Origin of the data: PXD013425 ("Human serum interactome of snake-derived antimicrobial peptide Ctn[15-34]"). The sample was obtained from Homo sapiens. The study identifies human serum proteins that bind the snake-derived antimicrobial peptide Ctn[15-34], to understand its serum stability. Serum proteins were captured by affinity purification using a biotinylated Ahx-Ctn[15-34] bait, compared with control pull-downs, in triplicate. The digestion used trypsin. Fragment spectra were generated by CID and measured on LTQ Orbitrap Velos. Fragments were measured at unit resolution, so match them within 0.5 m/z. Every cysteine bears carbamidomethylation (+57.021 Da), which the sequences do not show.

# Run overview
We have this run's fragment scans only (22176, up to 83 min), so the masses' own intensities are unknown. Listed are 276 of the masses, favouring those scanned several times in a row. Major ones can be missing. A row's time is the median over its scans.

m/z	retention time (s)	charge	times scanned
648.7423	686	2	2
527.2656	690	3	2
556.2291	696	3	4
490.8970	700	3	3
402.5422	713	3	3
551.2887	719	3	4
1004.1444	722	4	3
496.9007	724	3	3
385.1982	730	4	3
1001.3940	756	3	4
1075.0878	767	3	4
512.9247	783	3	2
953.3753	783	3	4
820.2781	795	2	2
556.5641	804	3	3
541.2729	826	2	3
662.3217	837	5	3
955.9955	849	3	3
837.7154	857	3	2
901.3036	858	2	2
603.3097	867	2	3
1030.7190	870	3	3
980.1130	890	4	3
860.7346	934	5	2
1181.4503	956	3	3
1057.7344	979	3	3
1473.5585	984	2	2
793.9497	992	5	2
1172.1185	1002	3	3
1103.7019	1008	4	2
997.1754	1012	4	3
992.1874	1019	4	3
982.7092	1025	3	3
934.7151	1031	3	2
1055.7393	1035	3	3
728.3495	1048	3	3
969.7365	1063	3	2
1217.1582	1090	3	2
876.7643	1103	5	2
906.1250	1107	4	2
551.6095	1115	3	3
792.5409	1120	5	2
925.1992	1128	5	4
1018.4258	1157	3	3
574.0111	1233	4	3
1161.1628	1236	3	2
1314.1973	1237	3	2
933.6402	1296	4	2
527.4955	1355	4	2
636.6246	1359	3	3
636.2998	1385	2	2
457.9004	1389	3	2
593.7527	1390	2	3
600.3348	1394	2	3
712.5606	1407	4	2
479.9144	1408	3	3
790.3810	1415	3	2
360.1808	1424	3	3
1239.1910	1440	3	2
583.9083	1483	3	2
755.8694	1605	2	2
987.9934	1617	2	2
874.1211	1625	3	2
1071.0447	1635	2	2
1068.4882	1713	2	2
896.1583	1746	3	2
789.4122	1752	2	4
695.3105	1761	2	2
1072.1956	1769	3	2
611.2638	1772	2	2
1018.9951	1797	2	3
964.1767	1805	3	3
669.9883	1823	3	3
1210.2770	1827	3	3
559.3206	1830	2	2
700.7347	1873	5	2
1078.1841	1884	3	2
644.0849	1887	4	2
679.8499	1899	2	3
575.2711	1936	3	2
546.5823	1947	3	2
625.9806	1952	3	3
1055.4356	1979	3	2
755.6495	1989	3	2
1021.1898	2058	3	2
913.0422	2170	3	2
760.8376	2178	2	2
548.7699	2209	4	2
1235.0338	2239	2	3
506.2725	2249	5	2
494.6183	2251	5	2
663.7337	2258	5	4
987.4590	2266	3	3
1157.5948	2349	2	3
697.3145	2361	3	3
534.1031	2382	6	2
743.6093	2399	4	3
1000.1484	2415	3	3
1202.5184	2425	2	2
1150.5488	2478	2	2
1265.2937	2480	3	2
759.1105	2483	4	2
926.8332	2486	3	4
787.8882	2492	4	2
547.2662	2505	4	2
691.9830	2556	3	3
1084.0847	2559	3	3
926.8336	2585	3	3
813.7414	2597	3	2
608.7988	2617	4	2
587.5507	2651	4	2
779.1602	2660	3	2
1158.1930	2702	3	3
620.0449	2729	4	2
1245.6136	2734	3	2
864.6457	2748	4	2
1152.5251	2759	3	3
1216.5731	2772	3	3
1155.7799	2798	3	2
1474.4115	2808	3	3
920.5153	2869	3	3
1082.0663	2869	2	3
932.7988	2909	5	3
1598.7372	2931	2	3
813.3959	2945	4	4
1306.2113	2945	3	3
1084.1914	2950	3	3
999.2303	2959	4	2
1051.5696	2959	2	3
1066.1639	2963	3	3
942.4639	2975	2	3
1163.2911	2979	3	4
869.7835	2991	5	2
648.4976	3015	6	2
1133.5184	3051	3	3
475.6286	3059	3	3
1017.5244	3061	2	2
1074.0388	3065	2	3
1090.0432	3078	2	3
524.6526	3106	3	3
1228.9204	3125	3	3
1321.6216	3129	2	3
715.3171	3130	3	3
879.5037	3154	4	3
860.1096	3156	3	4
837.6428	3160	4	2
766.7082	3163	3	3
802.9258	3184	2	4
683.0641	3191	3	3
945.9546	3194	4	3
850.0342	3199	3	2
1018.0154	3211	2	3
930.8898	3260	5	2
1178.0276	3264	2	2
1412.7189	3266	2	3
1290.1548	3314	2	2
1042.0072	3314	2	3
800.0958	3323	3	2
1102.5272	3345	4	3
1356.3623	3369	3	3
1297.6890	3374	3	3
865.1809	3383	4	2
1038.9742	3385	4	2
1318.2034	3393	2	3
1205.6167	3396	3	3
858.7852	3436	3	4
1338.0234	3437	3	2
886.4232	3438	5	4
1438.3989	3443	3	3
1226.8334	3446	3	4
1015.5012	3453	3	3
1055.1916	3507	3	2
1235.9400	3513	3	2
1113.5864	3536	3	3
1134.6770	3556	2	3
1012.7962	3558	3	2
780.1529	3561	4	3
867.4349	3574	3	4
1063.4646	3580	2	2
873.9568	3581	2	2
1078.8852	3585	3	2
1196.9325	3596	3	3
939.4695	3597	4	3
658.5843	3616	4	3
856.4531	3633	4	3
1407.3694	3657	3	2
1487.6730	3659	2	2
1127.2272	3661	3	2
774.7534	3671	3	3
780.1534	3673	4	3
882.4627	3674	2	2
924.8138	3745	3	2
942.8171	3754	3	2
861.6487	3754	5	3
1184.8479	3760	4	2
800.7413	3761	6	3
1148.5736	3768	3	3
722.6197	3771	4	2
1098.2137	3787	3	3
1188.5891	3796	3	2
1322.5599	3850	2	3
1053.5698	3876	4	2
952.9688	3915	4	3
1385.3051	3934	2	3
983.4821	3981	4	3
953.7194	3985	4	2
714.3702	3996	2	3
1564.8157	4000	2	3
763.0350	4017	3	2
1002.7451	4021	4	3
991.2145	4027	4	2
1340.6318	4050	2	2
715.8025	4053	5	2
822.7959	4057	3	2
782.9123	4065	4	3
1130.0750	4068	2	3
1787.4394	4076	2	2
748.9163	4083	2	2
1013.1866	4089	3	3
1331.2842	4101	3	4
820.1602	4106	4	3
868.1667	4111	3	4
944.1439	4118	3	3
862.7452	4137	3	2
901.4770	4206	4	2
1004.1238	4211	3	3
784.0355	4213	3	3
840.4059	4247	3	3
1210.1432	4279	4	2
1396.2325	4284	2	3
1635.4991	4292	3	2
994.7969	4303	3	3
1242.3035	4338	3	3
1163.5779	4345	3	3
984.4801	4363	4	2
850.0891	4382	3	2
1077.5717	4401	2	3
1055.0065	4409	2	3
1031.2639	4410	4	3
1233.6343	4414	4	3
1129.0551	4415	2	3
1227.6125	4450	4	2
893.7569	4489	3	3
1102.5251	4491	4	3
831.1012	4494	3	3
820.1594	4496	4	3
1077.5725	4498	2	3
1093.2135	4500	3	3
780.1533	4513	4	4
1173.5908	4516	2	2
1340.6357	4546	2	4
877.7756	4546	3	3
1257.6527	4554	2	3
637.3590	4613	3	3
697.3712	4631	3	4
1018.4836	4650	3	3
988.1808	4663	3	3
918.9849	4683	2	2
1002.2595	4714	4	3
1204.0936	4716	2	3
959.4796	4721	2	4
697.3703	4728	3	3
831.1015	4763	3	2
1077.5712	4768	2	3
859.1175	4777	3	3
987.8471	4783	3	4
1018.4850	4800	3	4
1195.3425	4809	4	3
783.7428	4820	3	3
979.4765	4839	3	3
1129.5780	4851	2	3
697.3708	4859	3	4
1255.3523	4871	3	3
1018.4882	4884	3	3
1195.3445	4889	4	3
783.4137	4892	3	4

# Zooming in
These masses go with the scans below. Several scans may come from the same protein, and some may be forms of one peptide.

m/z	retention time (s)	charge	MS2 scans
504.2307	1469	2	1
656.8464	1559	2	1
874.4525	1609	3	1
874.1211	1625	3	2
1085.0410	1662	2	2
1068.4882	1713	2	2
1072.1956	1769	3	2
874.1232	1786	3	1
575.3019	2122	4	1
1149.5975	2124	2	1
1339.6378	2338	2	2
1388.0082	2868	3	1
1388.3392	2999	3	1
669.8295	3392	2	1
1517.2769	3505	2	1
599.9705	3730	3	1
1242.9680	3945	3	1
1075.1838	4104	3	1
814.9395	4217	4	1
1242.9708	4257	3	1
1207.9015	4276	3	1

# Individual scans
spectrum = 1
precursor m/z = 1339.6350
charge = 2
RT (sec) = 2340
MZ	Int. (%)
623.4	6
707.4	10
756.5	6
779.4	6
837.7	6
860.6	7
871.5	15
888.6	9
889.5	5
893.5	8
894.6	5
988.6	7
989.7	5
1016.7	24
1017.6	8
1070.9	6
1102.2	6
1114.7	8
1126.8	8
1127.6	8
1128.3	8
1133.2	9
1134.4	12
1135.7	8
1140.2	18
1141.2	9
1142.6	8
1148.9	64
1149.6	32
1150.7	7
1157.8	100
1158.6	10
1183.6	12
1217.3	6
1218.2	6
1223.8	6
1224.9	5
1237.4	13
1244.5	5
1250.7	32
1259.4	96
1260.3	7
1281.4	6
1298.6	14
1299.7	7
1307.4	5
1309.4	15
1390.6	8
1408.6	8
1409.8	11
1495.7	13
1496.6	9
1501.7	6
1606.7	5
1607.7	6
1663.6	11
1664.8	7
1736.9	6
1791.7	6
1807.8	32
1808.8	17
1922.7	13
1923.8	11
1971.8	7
Possible sequences:
- VQWKVDN[Deamidated]ALQSGNSQESVTEQDSK: 85%
Ion assignments: 623.4 is b5-18, 707.4 is y6, 756.5 is b6, 871.5 is b7, 893.5 is y8, 894.6 is y8 M+1, 1133.2 is y21^2+, 1183.6 is b10, 1237.4 is y11, 1390.6 is y13-18, 1408.6 is y13, 1495.7 is y14, 1496.6 is y14 M+1, 1606.7 is y15-17, 1607.7 is y15-17 M+1, 1736.9 is y16, 1807.8 is y17, 1808.8 is y17 M+1, 1922.7 is y18, 1923.8 is y18 M+1, 1971.8 is b18

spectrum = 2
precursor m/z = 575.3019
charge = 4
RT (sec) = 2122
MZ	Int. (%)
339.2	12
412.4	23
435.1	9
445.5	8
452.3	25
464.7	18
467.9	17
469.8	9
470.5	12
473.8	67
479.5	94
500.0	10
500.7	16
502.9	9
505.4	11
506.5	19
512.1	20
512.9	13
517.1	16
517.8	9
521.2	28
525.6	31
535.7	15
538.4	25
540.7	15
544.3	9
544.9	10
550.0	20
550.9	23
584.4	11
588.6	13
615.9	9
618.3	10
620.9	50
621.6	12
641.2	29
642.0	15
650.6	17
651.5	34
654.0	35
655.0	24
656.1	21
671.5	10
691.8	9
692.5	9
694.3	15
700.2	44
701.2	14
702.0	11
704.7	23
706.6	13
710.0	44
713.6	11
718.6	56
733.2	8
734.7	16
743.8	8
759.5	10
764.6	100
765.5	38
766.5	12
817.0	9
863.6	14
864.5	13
Possible sequences:
- SNHVSRTEVSSNHVLIYLDK: 99%
Ion assignments: 339.2 is b3, 479.5 is b13^3+, 525.6 is b5, 538.4 is y4, 651.5 is y5, 700.2 is y18^3+, 718.6 is b13^2+, 764.6 is y6, 765.5 is y6 M+1, 863.6 is y7

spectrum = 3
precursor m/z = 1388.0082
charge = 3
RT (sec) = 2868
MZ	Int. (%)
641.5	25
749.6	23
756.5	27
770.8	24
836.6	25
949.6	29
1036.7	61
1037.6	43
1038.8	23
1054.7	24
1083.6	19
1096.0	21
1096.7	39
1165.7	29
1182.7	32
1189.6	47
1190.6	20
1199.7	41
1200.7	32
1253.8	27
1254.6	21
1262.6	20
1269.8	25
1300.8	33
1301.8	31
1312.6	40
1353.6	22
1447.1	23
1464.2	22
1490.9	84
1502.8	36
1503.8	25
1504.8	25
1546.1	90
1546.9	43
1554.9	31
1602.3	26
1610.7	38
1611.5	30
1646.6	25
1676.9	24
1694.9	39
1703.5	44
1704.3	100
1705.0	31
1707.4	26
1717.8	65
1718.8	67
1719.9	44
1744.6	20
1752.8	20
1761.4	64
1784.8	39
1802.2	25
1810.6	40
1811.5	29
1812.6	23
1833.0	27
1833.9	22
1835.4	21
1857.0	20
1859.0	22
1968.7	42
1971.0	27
Possible sequences:
- VQWKVDNALQSGNSQESVTEQ[Deamidated]DSKDSTYSLSSTLTLSK: 50%
- VQWKVDNALQSGN[Deamidated]SQESVTEQDSKDSTYSLSSTLTLSK: 20%
- VQWKVDNALQSGNSQ[Deamidated]ESVTEQDSKDSTYSLSSTLTLSK: 15%
The peaks do not settle the modification site.
Ion assignments (best match): 641.5 is b5, 749.6 is y7, 756.5 is b6, 836.6 is y8 or y23^3+, 949.6 is y9, 1036.7 is y10 or b19^2+, 1054.7 is b9, 1096.7 is y20^2+, 1165.7 is b21^2+ or b10-17, 1182.7 is b10, 1189.6 is y22^2+, 1199.7 is y11, 1200.7 is y11 M+1, 1269.8 is b11, 1300.8 is y12, 1301.8 is y12 M+1, 1312.6 is y36^3+, 1447.1 is y27^2+, 1490.9 is y28^2+, 1502.8 is y14, 1503.8 is y14 M+1, 1554.9 is y29^2+, 1602.3 is y30-18^2+, 1704.3 is y32^2+, 1707.4 is b31^2+, 1717.8 is y16, 1718.8 is y16 M+1, 1761.4 is y33^2+, 1784.8 is b16, 1833.0 is y17, 1833.9 is y17 M+1, 1971.0 is b18

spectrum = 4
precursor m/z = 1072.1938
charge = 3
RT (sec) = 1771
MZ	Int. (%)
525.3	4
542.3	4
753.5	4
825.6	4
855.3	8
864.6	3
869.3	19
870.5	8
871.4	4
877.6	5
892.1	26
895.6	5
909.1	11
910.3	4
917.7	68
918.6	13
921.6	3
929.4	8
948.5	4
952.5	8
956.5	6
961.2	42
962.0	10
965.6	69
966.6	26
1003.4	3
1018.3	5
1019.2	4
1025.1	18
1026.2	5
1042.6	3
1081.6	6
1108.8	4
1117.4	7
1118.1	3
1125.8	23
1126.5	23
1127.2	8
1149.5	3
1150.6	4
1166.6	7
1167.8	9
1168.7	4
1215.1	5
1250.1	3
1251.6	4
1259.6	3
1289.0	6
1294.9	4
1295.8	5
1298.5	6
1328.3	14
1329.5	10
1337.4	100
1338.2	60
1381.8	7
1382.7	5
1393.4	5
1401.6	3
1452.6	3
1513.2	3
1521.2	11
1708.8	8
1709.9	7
Possible sequences:
- LGNQEPGGQTALKSPPGVCSRDPTPEQTHR: 99%
Ion assignments: 525.3 is b5-17, 542.3 is b5, 753.5 is b8, 869.3 is y15^2+, 892.1 is y25^3+ or b26^3+, 917.7 is y16^2+, 948.5 is y8-17, 961.2 is y17^2+, 965.6 is y8, 966.6 is y8 M+1, 1025.1 is y18^2+, 1081.6 is y19^2+, 1125.8 is b22^2+, 1149.5 is b12-17, 1166.6 is b12, 1167.8 is y21^2+, 1328.3 is y25-18^2+, 1337.4 is y25^2+, 1381.8 is b14, 1382.7 is b14 M+1

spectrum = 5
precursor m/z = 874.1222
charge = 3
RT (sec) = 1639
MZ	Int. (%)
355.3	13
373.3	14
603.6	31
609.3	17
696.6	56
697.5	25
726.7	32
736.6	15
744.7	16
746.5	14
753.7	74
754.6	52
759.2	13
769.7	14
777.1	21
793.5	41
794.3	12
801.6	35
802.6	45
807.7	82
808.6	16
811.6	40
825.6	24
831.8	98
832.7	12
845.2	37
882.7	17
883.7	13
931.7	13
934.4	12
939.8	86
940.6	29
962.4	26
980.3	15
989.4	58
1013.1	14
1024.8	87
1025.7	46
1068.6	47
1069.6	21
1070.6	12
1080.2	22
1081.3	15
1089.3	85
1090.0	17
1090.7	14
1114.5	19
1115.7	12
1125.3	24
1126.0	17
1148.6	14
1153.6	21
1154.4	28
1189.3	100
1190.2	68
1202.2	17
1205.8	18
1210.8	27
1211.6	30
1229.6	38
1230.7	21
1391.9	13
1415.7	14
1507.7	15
Possible sequences:
- SLNEEAVKKDN[Deamidated]SVHWERPQKPK: 98%
Ion assignments: 355.3 is y3-17, 603.6 is y9^2+, 696.6 is y11^2+, 726.7 is y18^3+, 753.7 is y12^2+ or y6, 769.7 is y19^3+, 777.1 is b14^2+, 793.5 is b20^3+, 807.7 is y20^3+, 811.6 is y13^2+, 825.6 is b21^3+, 845.2 is y21^3+, 882.7 is y7, 934.4 is b16^2+, 939.8 is y15^2+, 980.3 is y16-18^2+, 989.4 is y16^2+, 1024.8 is y17^2+, 1068.6 is y8, 1069.6 is y8 M+1, 1080.2 is y18-18^2+, 1089.3 is y18^2+, 1114.5 is b10, 1125.3 is b19^2+, 1153.6 is y19^2+, 1189.3 is b20^2+, 1205.8 is y9, 1210.8 is y20^2+, 1229.6 is b11, 1230.7 is b11 M+1, 1391.9 is y11, 1415.7 is b13

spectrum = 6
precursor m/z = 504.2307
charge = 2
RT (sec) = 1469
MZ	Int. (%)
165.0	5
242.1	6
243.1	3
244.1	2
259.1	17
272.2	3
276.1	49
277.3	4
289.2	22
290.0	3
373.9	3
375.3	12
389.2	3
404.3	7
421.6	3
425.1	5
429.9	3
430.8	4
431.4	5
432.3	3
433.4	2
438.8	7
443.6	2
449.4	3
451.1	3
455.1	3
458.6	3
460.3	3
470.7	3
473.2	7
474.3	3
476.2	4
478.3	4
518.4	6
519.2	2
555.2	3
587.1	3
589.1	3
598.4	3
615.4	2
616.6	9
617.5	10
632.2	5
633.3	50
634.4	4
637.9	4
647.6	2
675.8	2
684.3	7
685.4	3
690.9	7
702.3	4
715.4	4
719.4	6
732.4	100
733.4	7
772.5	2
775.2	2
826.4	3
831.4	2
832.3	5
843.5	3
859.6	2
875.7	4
Possible sequences:
- FQVDNN[Deamidated]NR: 90%
Ion assignments: 259.1 is b2-17, 272.2 is y2-17, 276.1 is b2, 289.2 is y2, 375.3 is b3, 404.3 is y3, 473.2 is b4-17, 474.3 is b4-17 M+1, 518.4 is y4, 519.2 is y4 M+1, 615.4 is y5-18, 633.3 is y5, 634.4 is y5 M+1, 702.3 is b6-17, 719.4 is b6, 732.4 is y6, 733.4 is y6 M+1

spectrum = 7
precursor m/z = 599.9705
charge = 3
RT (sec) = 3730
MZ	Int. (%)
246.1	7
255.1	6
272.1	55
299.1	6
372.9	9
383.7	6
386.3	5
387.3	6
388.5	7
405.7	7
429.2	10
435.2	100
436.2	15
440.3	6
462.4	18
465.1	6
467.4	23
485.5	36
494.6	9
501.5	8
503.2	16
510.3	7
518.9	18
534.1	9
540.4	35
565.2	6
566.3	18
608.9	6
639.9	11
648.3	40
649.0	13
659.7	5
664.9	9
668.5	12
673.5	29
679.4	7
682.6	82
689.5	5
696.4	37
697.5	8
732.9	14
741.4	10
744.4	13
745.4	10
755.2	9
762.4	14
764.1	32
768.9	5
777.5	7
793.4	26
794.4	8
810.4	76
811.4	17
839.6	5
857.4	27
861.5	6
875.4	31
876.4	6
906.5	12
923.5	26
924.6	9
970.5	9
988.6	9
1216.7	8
Possible sequences:
- SGTASVVCLLNNFYPR: 99%
Ion assignments: 246.1 is b3, 255.1 is y2-17, 272.1 is y2, 299.1 is b4-18, 372.9 is b8-18^2+, 405.7 is y6^2+, 429.2 is b9-18^2+, 435.2 is y3, 436.2 is y3 M+1, 462.4 is y7^2+, 494.6 is b10^2+, 503.2 is b6, 518.9 is y8^2+, 608.9 is b12^2+, 648.3 is y10^2+, 673.5 is b13-18^2+, 682.6 is b13^2+, 696.4 is y5, 697.5 is y5 M+1, 732.9 is y12-17^2+ or y12-18^2+, 741.4 is y12^2+, 744.4 is b8-18, 762.4 is b8, 764.1 is b14^2+, 793.4 is y6-17, 794.4 is y6-17 M+1, 810.4 is y6, 811.4 is y6 M+1, 857.4 is b9-18, 875.4 is b9, 876.4 is b9 M+1, 906.5 is y7-17, 923.5 is y7, 924.6 is y7 M+1, 970.5 is b10-18, 988.6 is b10, 1216.7 is b12

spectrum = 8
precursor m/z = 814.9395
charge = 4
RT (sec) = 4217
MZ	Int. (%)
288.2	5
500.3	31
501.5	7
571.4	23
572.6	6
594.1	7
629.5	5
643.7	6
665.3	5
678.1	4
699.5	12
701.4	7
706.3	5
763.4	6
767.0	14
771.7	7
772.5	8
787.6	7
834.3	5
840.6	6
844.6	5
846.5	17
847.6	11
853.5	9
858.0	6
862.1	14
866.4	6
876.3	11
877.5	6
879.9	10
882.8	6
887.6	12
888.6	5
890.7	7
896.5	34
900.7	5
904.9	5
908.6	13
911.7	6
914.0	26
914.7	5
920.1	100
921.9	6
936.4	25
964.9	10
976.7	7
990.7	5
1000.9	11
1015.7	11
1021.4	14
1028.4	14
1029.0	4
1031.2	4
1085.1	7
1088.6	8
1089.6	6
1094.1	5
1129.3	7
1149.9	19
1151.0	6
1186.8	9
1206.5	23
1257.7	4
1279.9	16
Possible sequences:
- LYLKHQM[Oxidation]DLVATLSQLGLQELFQAPDLR: 99%
Ion assignments: 288.2 is y2, 500.3 is y4, 501.5 is y4 M+1, 571.4 is y5, 629.5 is b10^2+, 699.5 is y6, 767.0 is b20^3+, 846.5 is y7, 847.6 is y7 M+1, 858.0 is y15^2+, 879.9 is b15^2+, 896.5 is b23^3+, 914.0 is y24^3+ or b24-18^3+, 914.7 is y16^2+, 920.1 is b24^3+, 936.4 is b16^2+, 964.9 is b17^2+, 1000.9 is y18^2+, 1021.4 is b18^2+, 1028.4 is b27^3+ or b8-17, 1085.1 is b19^2+, 1088.6 is y9, 1089.6 is y9 M+1, 1149.9 is b20^2+, 1206.5 is b21^2+, 1257.7 is b10, 1279.9 is b22^2+

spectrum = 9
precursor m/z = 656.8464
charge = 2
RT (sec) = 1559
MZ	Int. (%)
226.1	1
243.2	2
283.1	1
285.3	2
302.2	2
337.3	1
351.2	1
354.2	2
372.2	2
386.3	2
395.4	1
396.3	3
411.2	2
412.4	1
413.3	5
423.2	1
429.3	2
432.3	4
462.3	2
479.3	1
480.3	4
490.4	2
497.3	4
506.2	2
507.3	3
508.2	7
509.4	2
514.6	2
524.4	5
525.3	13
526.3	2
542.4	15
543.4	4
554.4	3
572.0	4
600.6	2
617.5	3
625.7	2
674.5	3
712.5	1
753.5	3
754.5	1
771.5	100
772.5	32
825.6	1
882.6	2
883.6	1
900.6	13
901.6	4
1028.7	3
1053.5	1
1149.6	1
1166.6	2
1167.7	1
Possible sequences:
- LGNQEPGGQTALK: 99%
Ion assignments: 243.2 is y2-17, 396.3 is b4-17, 413.3 is b4, 432.3 is y4, 524.4 is b5-18, 525.3 is b5-17, 526.3 is b5-17 M+1, 542.4 is b5, 572.0 is y11^2+, 617.5 is y6, 674.5 is y7, 771.5 is y8, 772.5 is y8 M+1, 882.6 is y9-18, 900.6 is y9, 901.6 is y9 M+1, 1028.7 is y10

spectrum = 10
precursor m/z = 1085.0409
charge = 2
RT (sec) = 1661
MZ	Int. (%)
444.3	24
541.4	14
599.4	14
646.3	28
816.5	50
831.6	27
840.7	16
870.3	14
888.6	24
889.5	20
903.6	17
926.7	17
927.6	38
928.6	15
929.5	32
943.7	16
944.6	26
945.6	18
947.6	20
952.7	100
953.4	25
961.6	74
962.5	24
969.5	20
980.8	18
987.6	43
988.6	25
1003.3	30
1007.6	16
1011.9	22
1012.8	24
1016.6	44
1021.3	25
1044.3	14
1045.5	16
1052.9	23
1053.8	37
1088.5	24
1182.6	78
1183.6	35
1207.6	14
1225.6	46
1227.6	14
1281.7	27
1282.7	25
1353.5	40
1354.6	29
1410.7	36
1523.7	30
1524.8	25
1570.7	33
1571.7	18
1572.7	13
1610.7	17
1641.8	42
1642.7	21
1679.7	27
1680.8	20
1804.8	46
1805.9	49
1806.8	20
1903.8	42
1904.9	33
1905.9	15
Possible sequences:
- HKVYACEVTHQGLSS[Formyl]PVTK: 65%
- HKVYACEVTHQGLS[Formyl]SPVTK: 15%
- HKVYACEVTHQGLSSPVT[Formyl]K: 5%
The peaks do not settle the modification site.
Ion assignments (best match): 444.3 is y4, 541.4 is y10^2+ or y5-18, 599.4 is b5, 646.3 is y6, 816.5 is y8, 870.3 is b7-18, 888.6 is b7, 944.6 is y9, 945.6 is y9 M+1, 952.7 is y17^2+, 961.6 is b17^2+, 969.5 is b8-18, 987.6 is b8, 988.6 is b8 M+1, 1016.6 is y18^2+, 1088.5 is b9, 1182.6 is y11, 1183.6 is y11 M+1, 1207.6 is b10-18, 1225.6 is b10, 1281.7 is y12, 1282.7 is y12 M+1, 1353.5 is b11, 1354.6 is b11 M+1, 1410.7 is y13 or b12, 1523.7 is b13, 1524.8 is b13 M+1, 1570.7 is y14, 1571.7 is y14 M+1, 1610.7 is b14, 1641.8 is y15, 1642.7 is y15 M+1, 1804.8 is y16, 1805.9 is y16 M+1, 1903.8 is y17, 1904.9 is y17 M+1

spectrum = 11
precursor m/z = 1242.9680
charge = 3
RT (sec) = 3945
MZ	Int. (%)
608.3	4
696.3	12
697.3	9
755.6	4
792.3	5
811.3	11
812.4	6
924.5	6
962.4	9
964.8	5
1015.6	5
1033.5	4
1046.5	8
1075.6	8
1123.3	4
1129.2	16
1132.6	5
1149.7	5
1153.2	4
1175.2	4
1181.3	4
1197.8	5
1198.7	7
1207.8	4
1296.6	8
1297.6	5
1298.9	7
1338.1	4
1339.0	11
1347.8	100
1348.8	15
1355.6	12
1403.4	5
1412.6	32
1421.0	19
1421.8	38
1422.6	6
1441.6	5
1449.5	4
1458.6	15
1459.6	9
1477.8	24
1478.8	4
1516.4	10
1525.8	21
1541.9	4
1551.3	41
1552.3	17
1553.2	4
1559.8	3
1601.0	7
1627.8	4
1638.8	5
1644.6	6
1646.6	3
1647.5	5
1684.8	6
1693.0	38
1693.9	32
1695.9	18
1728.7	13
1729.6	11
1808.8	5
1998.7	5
Possible sequences:
- TVAAPSVFIFPPSDEQ[Deamidated]LKSGTASVVCLLN[Deamidated]NFYPR: 50%
- TVAAPSVFIFPPSDEQ[Deamidated]LKSGTASVVCLLNN[Deamidated]FYPR: 25%
- TVAAPSVFIFPPSDEQLKSGTASVVCLLN[Deamidated]N[Deamidated]FYPR: 5%
The peaks do not settle the modification site.
Ion assignments (best match): 608.3 is b7-18, 696.3 is y5, 811.3 is y6, 812.4 is y6 M+1, 924.5 is y7, 1015.6 is b10-18, 1033.5 is b10, 1129.2 is y30^3+, 1149.7 is y20^2+, 1339.0 is y24-18^2+ or y24-17^2+, 1347.8 is y24^2+, 1421.0 is y25^2+, 1458.6 is b28^2+, 1477.8 is y26^2+, 1516.4 is b29^2+, 1551.3 is y27^2+, 1601.0 is y28^2+, 1644.6 is y29^2+, 1693.0 is y30^2+, 1728.7 is y31^2+ or b32^2+

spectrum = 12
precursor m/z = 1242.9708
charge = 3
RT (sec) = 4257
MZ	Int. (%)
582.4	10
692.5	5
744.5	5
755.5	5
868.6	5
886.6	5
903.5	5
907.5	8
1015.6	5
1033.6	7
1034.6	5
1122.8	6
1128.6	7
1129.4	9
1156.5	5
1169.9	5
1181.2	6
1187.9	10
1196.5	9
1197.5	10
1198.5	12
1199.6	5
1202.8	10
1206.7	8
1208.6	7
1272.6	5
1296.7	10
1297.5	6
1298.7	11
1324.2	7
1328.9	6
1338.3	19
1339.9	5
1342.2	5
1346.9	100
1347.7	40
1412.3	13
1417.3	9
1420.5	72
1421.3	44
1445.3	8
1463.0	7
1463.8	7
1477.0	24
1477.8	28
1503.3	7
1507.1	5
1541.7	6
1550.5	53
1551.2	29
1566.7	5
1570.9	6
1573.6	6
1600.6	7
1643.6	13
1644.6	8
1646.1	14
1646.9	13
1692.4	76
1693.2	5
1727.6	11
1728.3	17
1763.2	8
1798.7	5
Possible sequences:
- TVAAPSVFIFPPSDEQLKSGTASVVCLLNN[Deamidated]FYPR at M+1: 80%
Ion assignments: 582.4 is y4, 755.5 is b8-18, 868.6 is b9-18, 886.6 is b9, 907.5 is y7-17, 1015.6 is b10-18, 1033.6 is b10, 1034.6 is b10 M+1, 1197.5 is y9, 1206.7 is y21^2+ or b24-18^2+, 1296.7 is y10, 1297.5 is y10 M+1, 1298.7 is y23^2+, 1338.3 is y24-18^2+, 1346.9 is y24^2+, 1420.5 is y25^2+, 1550.5 is y27^2+, 1600.6 is y28^2+, 1692.4 is y30^2+, 1728.3 is y31^2+ or b32^2+

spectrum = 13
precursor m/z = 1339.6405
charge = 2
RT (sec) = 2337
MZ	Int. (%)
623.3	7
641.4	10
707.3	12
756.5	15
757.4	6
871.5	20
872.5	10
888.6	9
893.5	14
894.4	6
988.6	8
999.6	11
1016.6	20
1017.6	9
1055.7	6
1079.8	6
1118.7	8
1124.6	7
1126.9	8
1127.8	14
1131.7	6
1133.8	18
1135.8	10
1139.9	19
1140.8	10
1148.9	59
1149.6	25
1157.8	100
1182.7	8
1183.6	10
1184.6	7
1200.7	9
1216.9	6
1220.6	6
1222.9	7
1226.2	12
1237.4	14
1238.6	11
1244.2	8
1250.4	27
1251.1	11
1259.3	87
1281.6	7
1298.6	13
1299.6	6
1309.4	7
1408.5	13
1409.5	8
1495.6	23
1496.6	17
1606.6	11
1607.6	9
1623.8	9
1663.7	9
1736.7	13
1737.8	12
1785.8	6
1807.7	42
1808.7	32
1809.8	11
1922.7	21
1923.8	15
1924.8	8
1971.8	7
The same precursor as scan 1 and at about the same time. Shared peaks include that scan's y6, y8, y11, y13, y14, y16, y17 and y18.
Possible sequences:
- VQWKVDN[Deamidated]ALQSGNSQESVTEQDSK: 85%
Ion assignments: 623.3 is b5-18, 641.4 is b5, 707.3 is y6, 756.5 is b6, 757.4 is b6 M+1, 871.5 is b7, 872.5 is b7 M+1, 893.5 is y8, 894.4 is y8 M+1, 1055.7 is b9, 1183.6 is b10, 1184.6 is b10 M+1, 1220.6 is y11-17, 1226.2 is y22^2+, 1237.4 is y11, 1309.4 is b12-18, 1408.5 is y13, 1409.5 is y13 M+1, 1495.6 is y14, 1496.6 is y14 M+1, 1606.6 is y15-17, 1607.6 is y15-17 M+1, 1623.8 is y15, 1736.7 is y16, 1737.8 is y16 M+1, 1785.8 is b16, 1807.7 is y17, 1808.7 is y17 M+1, 1922.7 is y18, 1923.8 is y18 M+1, 1971.8 is b18

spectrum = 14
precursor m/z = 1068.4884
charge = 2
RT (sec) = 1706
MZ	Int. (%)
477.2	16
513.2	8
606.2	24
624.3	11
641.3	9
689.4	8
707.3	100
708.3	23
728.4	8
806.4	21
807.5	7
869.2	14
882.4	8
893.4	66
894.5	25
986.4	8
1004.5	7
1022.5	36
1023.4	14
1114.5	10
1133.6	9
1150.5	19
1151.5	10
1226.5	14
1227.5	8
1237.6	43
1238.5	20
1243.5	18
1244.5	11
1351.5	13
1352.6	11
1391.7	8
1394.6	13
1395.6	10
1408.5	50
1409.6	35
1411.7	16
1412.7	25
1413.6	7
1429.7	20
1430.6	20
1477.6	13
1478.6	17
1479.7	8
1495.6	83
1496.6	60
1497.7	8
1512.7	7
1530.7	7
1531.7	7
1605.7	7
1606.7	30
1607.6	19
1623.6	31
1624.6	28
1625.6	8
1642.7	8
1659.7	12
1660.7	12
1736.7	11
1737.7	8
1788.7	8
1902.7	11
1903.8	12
Relative to scan 1, this peptide measures about 542.29 Da lighter. Recurring here: that scan's y6, y8, y11, y13, y14 and y16. Moved by the same mass: that scan's b10 to 641.3 (b6 here), b18 to 1429.7 (b14 here).
Possible sequences:
- VDNALQSGNSQESVTEQDSK: 99%
Ion assignments: 477.2 is y4, 513.2 is b5, 606.2 is y5, 624.3 is b6-17, 641.3 is b6, 689.4 is y6-18, 707.3 is y6, 708.3 is y6 M+1, 728.4 is b7, 806.4 is y7, 807.5 is y7 M+1, 869.2 is y16^2+, 882.4 is b9-17, 893.4 is y8, 894.5 is y8 M+1, 986.4 is b10, 1004.5 is y9-18, 1022.5 is y9, 1023.4 is y9 M+1, 1114.5 is b11, 1133.6 is y10-17, 1150.5 is y10, 1151.5 is y10 M+1, 1226.5 is b12-17, 1227.5 is b12-17 M+1, 1237.6 is y11, 1238.5 is y11 M+1, 1243.5 is b12, 1244.5 is b12 M+1, 1351.5 is y12, 1352.6 is y12 M+1, 1391.7 is y13-17, 1408.5 is y13, 1409.6 is y13 M+1, 1411.7 is b14-18, 1412.7 is b14-17, 1413.6 is b14-17 M+1, 1429.7 is b14, 1430.6 is b14 M+1, 1477.6 is y14-18, 1478.6 is y14-17, 1479.7 is y14-17 M+1, 1495.6 is y14, 1496.6 is y14 M+1, 1512.7 is b15-18, 1530.7 is b15, 1531.7 is b15 M+1, 1605.7 is y15-18, 1606.7 is y15-17, 1607.6 is y15-17 M+1, 1623.6 is y15, 1624.6 is y15 M+1, 1642.7 is b16-17, 1659.7 is b16, 1660.7 is b16 M+1, 1736.7 is y16, 1737.7 is y16 M+1, 1902.7 is b18, 1903.8 is b18 M+1

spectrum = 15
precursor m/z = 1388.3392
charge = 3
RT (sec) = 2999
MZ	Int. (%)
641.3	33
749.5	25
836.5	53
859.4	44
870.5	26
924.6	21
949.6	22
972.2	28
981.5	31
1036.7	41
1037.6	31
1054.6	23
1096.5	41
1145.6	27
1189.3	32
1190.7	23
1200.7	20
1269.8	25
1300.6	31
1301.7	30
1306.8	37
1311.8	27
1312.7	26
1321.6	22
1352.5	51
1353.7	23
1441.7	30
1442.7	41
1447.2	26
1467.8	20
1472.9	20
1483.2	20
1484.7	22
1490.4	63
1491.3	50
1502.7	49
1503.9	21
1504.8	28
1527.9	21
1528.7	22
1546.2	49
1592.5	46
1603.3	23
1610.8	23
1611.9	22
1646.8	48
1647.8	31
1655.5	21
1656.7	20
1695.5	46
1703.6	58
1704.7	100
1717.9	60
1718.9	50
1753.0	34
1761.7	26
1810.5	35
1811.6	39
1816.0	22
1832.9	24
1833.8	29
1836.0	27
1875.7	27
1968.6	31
Possible sequences:
- VQWKVDNALQSGNSQESVTEQ[Deamidated]DSKDSTYSLSSTLTLSK at M+1: 55%
- VQWKVDNALQSGN[Deamidated]SQESVTEQ[Deamidated]DSKDSTYSLSSTLTLSK: 10%
- VQWKVDNALQ[Deamidated]SGNSQESVTEQ[Deamidated]DSKDSTYSLSSTLTLSK: 10%
Ion assignments (best match): 641.3 is b5, 749.5 is y7, 836.5 is y8, 859.4 is y16^2+, 870.5 is b7, 949.6 is y9, 981.5 is y18^2+, 1036.7 is b19^2+ or y10, 1054.6 is b9, 1096.5 is y20^2+, 1189.3 is y22^2+, 1300.6 is y12, 1301.7 is y12 M+1, 1321.6 is b24-18^2+, 1447.2 is y27^2+, 1484.7 is y14-18, 1490.4 is y28^2+, 1502.7 is y14, 1503.9 is y14 M+1, 1646.8 is y31^2+, 1703.6 is y32^2+, 1717.9 is y16, 1718.9 is y16 M+1, 1761.7 is y33^2+, 1832.9 is y17, 1833.8 is y17 M+1

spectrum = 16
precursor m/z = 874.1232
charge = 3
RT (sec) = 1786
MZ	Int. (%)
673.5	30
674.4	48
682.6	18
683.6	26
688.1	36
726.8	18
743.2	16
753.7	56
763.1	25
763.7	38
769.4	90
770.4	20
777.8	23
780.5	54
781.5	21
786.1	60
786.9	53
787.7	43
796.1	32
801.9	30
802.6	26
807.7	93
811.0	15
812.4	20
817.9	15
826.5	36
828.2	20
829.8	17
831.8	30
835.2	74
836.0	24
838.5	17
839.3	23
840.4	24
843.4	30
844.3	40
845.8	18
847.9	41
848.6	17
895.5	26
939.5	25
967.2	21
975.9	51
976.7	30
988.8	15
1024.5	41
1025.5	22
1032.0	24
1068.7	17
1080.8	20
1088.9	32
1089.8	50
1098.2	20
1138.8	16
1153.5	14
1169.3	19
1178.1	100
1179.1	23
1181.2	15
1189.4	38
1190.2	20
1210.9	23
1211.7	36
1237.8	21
Possible sequences:
- SLNEEAVKKDNSVHWERPQ[Deamidated]KPK: 35%
- SLNEEAVKKDN[Deamidated]SVHWERPQKPK: 35%
The peaks do not settle the modification site.
Ion assignments (best match): 743.2 is b7, 807.7 is y20^3+, 939.5 is y15^2+, 1024.5 is y17^2+, 1189.4 is b20^2+, 1210.9 is y20^2+, 1237.8 is b21^2+

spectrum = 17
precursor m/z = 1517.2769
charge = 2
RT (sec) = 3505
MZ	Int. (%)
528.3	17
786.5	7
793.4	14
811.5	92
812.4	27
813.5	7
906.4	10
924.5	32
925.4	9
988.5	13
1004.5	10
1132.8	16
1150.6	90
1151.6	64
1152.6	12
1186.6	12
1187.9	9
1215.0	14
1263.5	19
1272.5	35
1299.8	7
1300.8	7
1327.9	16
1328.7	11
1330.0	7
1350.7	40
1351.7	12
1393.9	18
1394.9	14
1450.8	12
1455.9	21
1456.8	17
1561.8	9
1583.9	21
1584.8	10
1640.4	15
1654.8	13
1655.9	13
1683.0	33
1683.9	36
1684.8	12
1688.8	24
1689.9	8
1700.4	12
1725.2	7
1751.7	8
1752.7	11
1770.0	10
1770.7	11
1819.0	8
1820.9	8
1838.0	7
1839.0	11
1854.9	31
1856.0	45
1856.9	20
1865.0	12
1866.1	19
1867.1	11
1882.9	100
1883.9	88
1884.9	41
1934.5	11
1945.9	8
Possible sequences:
- FQVDNNNRLLLQQVSLPELPGEYSMK at M+1: 75%
Ion assignments: 528.3 is y4, 793.4 is y7-18, 811.5 is y7, 812.4 is y7 M+1, 906.4 is y8-18, 924.5 is y8, 925.4 is y8 M+1, 988.5 is b8, 1150.6 is y10, 1151.6 is y10 M+1, 1186.6 is a10, 1272.5 is y22^2+, 1299.8 is a11, 1327.9 is b11, 1330.0 is y23^2+, 1350.7 is y12, 1351.7 is y12 M+1, 1455.9 is b12, 1456.8 is b12 M+1, 1583.9 is b13, 1584.8 is b13 M+1, 1683.0 is b14, 1683.9 is b14 M+1, 1688.8 is y15-17, 1689.9 is y15-17 M+1, 1770.0 is b15, 1819.0 is y16, 1865.0 is b16-18, 1866.1 is b16-17, 1867.1 is b16-17 M+1, 1882.9 is b16, 1883.9 is b16 M+1

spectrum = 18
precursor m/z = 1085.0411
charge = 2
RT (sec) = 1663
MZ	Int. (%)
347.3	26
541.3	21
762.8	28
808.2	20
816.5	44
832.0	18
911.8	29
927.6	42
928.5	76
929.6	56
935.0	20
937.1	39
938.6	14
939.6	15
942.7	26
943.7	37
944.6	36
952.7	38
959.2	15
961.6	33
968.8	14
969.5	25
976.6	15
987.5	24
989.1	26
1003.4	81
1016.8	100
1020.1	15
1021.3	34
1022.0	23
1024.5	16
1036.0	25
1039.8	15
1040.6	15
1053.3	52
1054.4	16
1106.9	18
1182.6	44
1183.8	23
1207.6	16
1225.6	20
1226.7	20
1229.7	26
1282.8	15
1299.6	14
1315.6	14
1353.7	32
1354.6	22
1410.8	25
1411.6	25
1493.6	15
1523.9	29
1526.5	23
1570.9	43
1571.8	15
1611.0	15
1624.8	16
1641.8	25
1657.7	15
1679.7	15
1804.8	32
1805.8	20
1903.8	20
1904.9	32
Possible sequences:
- HKVYACEVTHQGLSS[Formyl]PVTK: 45%
- HKVYACEVTHQGLS[Formyl]SPVTK: 20%
- HKVYACEVTHQGLSSPVT[Formyl]K: 15%
The peaks do not settle the modification site.
Ion assignments (best match): 347.3 is y3 or b3-18, 541.3 is y10^2+ or y5-18, 816.5 is y8, 927.6 is y9-17, 944.6 is y9, 952.7 is y17^2+, 961.6 is b17^2+, 969.5 is b8-18, 987.5 is b8, 1016.8 is y18^2+, 1182.6 is y11, 1183.8 is y11 M+1, 1207.6 is b10-18, 1225.6 is b10, 1353.7 is b11, 1354.6 is b11 M+1, 1410.8 is y13, 1411.6 is y13 M+1, 1523.9 is b13, 1570.9 is y14, 1571.8 is y14 M+1, 1624.8 is y15-17, 1641.8 is y15, 1804.8 is y16, 1805.8 is y16 M+1, 1903.8 is y17 or b17-18

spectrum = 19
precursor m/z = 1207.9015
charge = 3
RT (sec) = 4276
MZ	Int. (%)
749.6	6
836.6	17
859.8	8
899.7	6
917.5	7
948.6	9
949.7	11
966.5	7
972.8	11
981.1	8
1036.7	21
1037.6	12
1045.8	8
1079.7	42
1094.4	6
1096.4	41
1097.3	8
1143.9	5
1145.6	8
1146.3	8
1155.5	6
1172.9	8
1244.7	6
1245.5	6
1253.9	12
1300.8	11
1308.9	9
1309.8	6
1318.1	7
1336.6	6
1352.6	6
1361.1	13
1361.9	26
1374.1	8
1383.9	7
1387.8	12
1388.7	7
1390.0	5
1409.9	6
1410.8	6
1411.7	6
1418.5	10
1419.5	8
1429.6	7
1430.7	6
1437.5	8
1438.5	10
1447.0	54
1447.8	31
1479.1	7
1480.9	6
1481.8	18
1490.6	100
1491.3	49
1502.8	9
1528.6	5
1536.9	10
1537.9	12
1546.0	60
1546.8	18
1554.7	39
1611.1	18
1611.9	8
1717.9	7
Possible sequences:
- VDNALQSGNSQESVTEQ[Deamidated]DSKDSTYSLSSTLTLSK at M+1: 45%
- VDN[Deamidated]ALQSGN[Deamidated]SQESVTEQDSKDSTYSLSSTLTLSK: 15%
- VDN[Deamidated]ALQSGNSQESVTEQDSKDSTYSLSSTLTLSK at M+1: 10%
- VDN[Deamidated]ALQSGNSQESVTEQ[Deamidated]DSKDSTYSLSSTLTLSK: 10%
Ion assignments (best match): 749.6 is y7, 836.6 is y8, 949.7 is y9, 972.8 is y18-18^2+, 1036.7 is y10, 1037.6 is y10 M+1, 1096.4 is y20^2+, 1146.3 is y21^2+, 1300.8 is y12, 1318.1 is y24^2+, 1336.6 is b25^2+, 1361.9 is y25^2+, 1387.8 is y13, 1388.7 is y13 M+1, 1409.9 is y26-18^2+, 1429.6 is b14, 1430.7 is b14 M+1, 1447.0 is y27^2+, 1481.8 is y28-18^2+, 1490.6 is y28^2+, 1502.8 is y14, 1546.0 is y29-18^2+, 1554.7 is y29^2+, 1717.9 is y16

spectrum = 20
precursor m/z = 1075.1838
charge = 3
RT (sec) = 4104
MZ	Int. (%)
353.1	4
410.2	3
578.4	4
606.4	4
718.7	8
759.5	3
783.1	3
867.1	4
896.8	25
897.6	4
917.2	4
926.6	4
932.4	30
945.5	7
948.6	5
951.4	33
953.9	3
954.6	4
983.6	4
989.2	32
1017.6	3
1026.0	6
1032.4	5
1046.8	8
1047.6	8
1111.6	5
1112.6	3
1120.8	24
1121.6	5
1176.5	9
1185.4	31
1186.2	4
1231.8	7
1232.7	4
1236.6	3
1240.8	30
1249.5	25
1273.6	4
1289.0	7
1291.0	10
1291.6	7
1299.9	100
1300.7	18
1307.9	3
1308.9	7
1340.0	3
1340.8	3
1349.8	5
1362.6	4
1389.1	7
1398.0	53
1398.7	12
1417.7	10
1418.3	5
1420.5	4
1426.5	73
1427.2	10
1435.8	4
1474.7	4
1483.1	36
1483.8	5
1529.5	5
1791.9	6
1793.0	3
Possible sequences: no reliable match

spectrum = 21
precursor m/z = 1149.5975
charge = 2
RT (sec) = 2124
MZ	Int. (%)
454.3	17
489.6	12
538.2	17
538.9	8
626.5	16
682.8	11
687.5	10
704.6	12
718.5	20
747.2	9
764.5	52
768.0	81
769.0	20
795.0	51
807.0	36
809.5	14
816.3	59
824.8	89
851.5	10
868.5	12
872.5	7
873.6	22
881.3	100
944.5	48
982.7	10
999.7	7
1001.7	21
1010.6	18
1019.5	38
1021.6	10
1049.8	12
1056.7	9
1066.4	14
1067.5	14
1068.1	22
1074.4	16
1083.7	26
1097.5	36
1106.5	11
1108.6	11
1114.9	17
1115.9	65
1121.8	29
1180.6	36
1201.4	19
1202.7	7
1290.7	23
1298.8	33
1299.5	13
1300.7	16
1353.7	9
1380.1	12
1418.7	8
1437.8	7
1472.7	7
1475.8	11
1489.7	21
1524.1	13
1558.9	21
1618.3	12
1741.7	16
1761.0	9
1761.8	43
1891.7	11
The same neutral mass as scan 2, in a different charge state and at about the same time. The peaks in common include scan 2's b13^2+, y4 and y6.
Possible sequences:
- SNHVSRTEVSSNHVLIYLDK: 98%
Ion assignments: 538.2 is y4, 718.5 is b13^2+, 764.5 is y6, 768.0 is b14^2+, 809.5 is y14^2+, 824.8 is b15^2+, 881.3 is b16^2+, 982.7 is y8-18 or a9, 1010.6 is b9, 1097.5 is b10, 1114.9 is y9, 1298.8 is b12, 1418.7 is b13-17, 1761.0 is b16

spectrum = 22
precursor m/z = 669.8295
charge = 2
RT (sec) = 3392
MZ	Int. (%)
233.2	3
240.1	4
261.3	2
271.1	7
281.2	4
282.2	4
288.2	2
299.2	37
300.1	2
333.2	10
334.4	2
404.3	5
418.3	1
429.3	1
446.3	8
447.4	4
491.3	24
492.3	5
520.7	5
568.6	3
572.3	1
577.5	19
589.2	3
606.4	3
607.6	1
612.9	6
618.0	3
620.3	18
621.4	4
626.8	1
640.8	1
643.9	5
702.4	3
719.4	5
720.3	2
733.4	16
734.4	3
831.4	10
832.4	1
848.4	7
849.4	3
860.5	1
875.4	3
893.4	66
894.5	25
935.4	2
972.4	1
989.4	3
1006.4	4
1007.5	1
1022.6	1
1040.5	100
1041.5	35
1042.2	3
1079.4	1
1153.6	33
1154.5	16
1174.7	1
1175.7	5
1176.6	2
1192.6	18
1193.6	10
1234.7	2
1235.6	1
Possible sequences:
- NALFCLESAWK: 99%
Ion assignments: 271.1 is a3, 281.2 is b3-18, 299.2 is b3, 333.2 is y2, 404.3 is y3, 429.3 is b4-17, 446.3 is b4, 491.3 is y4, 492.3 is y4 M+1, 520.7 is y8^2+, 577.5 is y9^2+, 589.2 is b5-17, 606.4 is b5, 612.9 is y10^2+, 620.3 is y5, 621.4 is y5 M+1, 702.4 is b6-17, 719.4 is b6, 720.3 is b6 M+1, 733.4 is y6, 734.4 is y6 M+1, 831.4 is b7-17, 832.4 is b7-17 M+1, 848.4 is b7, 849.4 is b7 M+1, 875.4 is y7-18, 893.4 is y7, 894.5 is y7 M+1, 935.4 is b8, 989.4 is b9-17, 1006.4 is b9, 1007.5 is b9 M+1, 1040.5 is y8, 1041.5 is y8 M+1, 1153.6 is y9, 1154.5 is y9 M+1, 1175.7 is b10-17, 1176.6 is b10-17 M+1, 1192.6 is b10, 1193.6 is b10 M+1

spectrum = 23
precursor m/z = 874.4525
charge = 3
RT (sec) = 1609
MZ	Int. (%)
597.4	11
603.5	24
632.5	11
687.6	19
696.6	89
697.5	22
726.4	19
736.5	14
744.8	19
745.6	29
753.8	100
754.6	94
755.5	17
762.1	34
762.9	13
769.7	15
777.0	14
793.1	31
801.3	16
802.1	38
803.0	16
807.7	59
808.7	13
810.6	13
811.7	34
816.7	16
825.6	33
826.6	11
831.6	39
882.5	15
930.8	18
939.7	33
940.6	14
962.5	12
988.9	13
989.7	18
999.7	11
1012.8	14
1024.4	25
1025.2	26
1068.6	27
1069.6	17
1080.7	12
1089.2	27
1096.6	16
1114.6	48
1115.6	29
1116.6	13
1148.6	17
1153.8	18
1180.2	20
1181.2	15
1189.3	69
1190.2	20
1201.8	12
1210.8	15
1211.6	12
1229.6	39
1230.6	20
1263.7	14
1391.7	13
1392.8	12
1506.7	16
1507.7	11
Possible sequences:
- SLNEEAVKKDN[Deamidated]SVHWERPQKPK at M+1: 55%
- SLN[Deamidated]EEAVKKDN[Deamidated]SVHWERPQKPK: 10%
- SLNEEAVKKDN[Deamidated]SVHWER[Deamidated]PQKPK: 5%
- SLN[Deamidated]EEAVKKDNSVHWER[Deamidated]PQKPK: 5%
Ion assignments (best match): 597.4 is y5, 603.5 is y9^2+, 696.6 is y11^2+, 726.4 is b7-17 or y18^3+, 736.5 is y6-17, 753.8 is y12^2+ or y6, 769.7 is y19^3+, 777.0 is b14^2+, 793.1 is b20^3+, 807.7 is y20^3+, 811.7 is y13^2+, 825.6 is b21^3+, 882.5 is y7, 939.7 is y15^2+, 988.9 is y16^2+, 999.7 is b9, 1012.8 is b17^2+, 1068.6 is y8, 1069.6 is y8 M+1, 1089.2 is y18^2+, 1096.6 is b10-18, 1114.6 is b10, 1115.6 is b10 M+1, 1153.8 is y19^2+, 1180.2 is b20-18^2+, 1189.3 is b20^2+, 1210.8 is y20^2+, 1229.6 is b11, 1230.6 is b11 M+1, 1391.7 is y11, 1392.8 is y11 M+1, 1506.7 is y12, 1507.7 is y12 M+1

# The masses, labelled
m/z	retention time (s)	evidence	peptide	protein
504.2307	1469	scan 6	FQVDNN[Deamidated]NR	A2M
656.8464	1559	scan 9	LGNQEPGGQTALK	SERPINF2
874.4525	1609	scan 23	SLNEEAVKKDN[Deamidated]SVHWERPQKPK at M+1 (uncertain)	A2M, if the peptide is right
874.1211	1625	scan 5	SLNEEAVKKDN[Deamidated]SVHWERPQKPK	A2M
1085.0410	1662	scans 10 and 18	HKVYACEVTHQGLSS[Formyl]PVTK (site uncertain)	Immunoglobulin kappa light chain (P0DOX7) (or a close relative)
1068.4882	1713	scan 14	VDNALQSGNSQESVTEQDSK	Immunoglobulin kappa light chain (P0DOX7) (or a close relative)
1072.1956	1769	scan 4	LGNQEPGGQTALKSPPGVCSRDPTPEQTHR	SERPINF2
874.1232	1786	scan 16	SLNEEAVKKDNSVHWERPQ[Deamidated]KPK (only a guess)	A2M, if the peptide is right
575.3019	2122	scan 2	SNHVSRTEVSSNHVLIYLDK	A2M
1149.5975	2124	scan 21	SNHVSRTEVSSNHVLIYLDK	A2M
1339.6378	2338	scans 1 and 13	VQWKVDN[Deamidated]ALQSGNSQESVTEQDSK	Immunoglobulin kappa light chain (P0DOX7) (or a close relative)
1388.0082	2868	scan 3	VQWKVDNALQSGNSQESVTEQ[Deamidated]DSKDSTYSLSSTLTLSK (site uncertain)	Immunoglobulin kappa light chain (P0DOX7) (or a close relative)
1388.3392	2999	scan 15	VQWKVDNALQSGNSQESVTEQ[Deamidated]DSKDSTYSLSSTLTLSK at M+1 (uncertain)	Immunoglobulin kappa light chain (P0DOX7) (or a close relative), if the peptide is right
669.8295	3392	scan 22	NALFCLESAWK	A2M
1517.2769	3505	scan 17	FQVDNNNRLLLQQVSLPELPGEYSMK at M+1 (uncertain)	A2M, if the peptide is right
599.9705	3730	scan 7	SGTASVVCLLNNFYPR	Immunoglobulin kappa light chain (P0DOX7) (or a close relative)
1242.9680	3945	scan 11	TVAAPSVFIFPPSDEQ[Deamidated]LKSGTASVVCLLN[Deamidated]NFYPR (only a guess)	Immunoglobulin kappa light chain (P0DOX7) (or a close relative), if the peptide is right
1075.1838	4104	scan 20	no label	-
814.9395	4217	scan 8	LYLKHQM[Oxidation]DLVATLSQLGLQELFQAPDLR	SERPINF2
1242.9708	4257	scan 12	TVAAPSVFIFPPSDEQLKSGTASVVCLLNN[Deamidated]FYPR at M+1 (uncertain)	Immunoglobulin kappa light chain (P0DOX7) (or a close relative), if the peptide is right
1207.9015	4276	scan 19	VDNALQSGNSQESVTEQ[Deamidated]DSKDSTYSLSSTLTLSK at M+1 (only a guess)	Immunoglobulin kappa light chain (P0DOX7) (or a close relative), if the peptide is right

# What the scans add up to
- Scans 1, 3, 7, 10, 13, 14 and 18: 5 peptides of Immunoglobulin kappa light chain (P0DOX7). These scans cover residues 127-142, 146-183 and 189-207 of its 214 residues. Each could also come from a close relative. Scans 11, 12, 15 and 19 may belong here too.
- Scans 2, 5, 6, 21 and 22: 4 peptides of Alpha-2-macroglobulin (A2M, P01023). These scans cover residues 1123-1133, 1169-1190, 1290-1297 and 1402-1421 of its 1474 residues. Scans 16, 17 and 23 may belong here too.
- Scans 4, 8 and 9: 3 peptides of Alpha-2-antiplasmin (SERPINF2, P08697). These scans cover residues 52-81 and 339-366 of its 491 residues.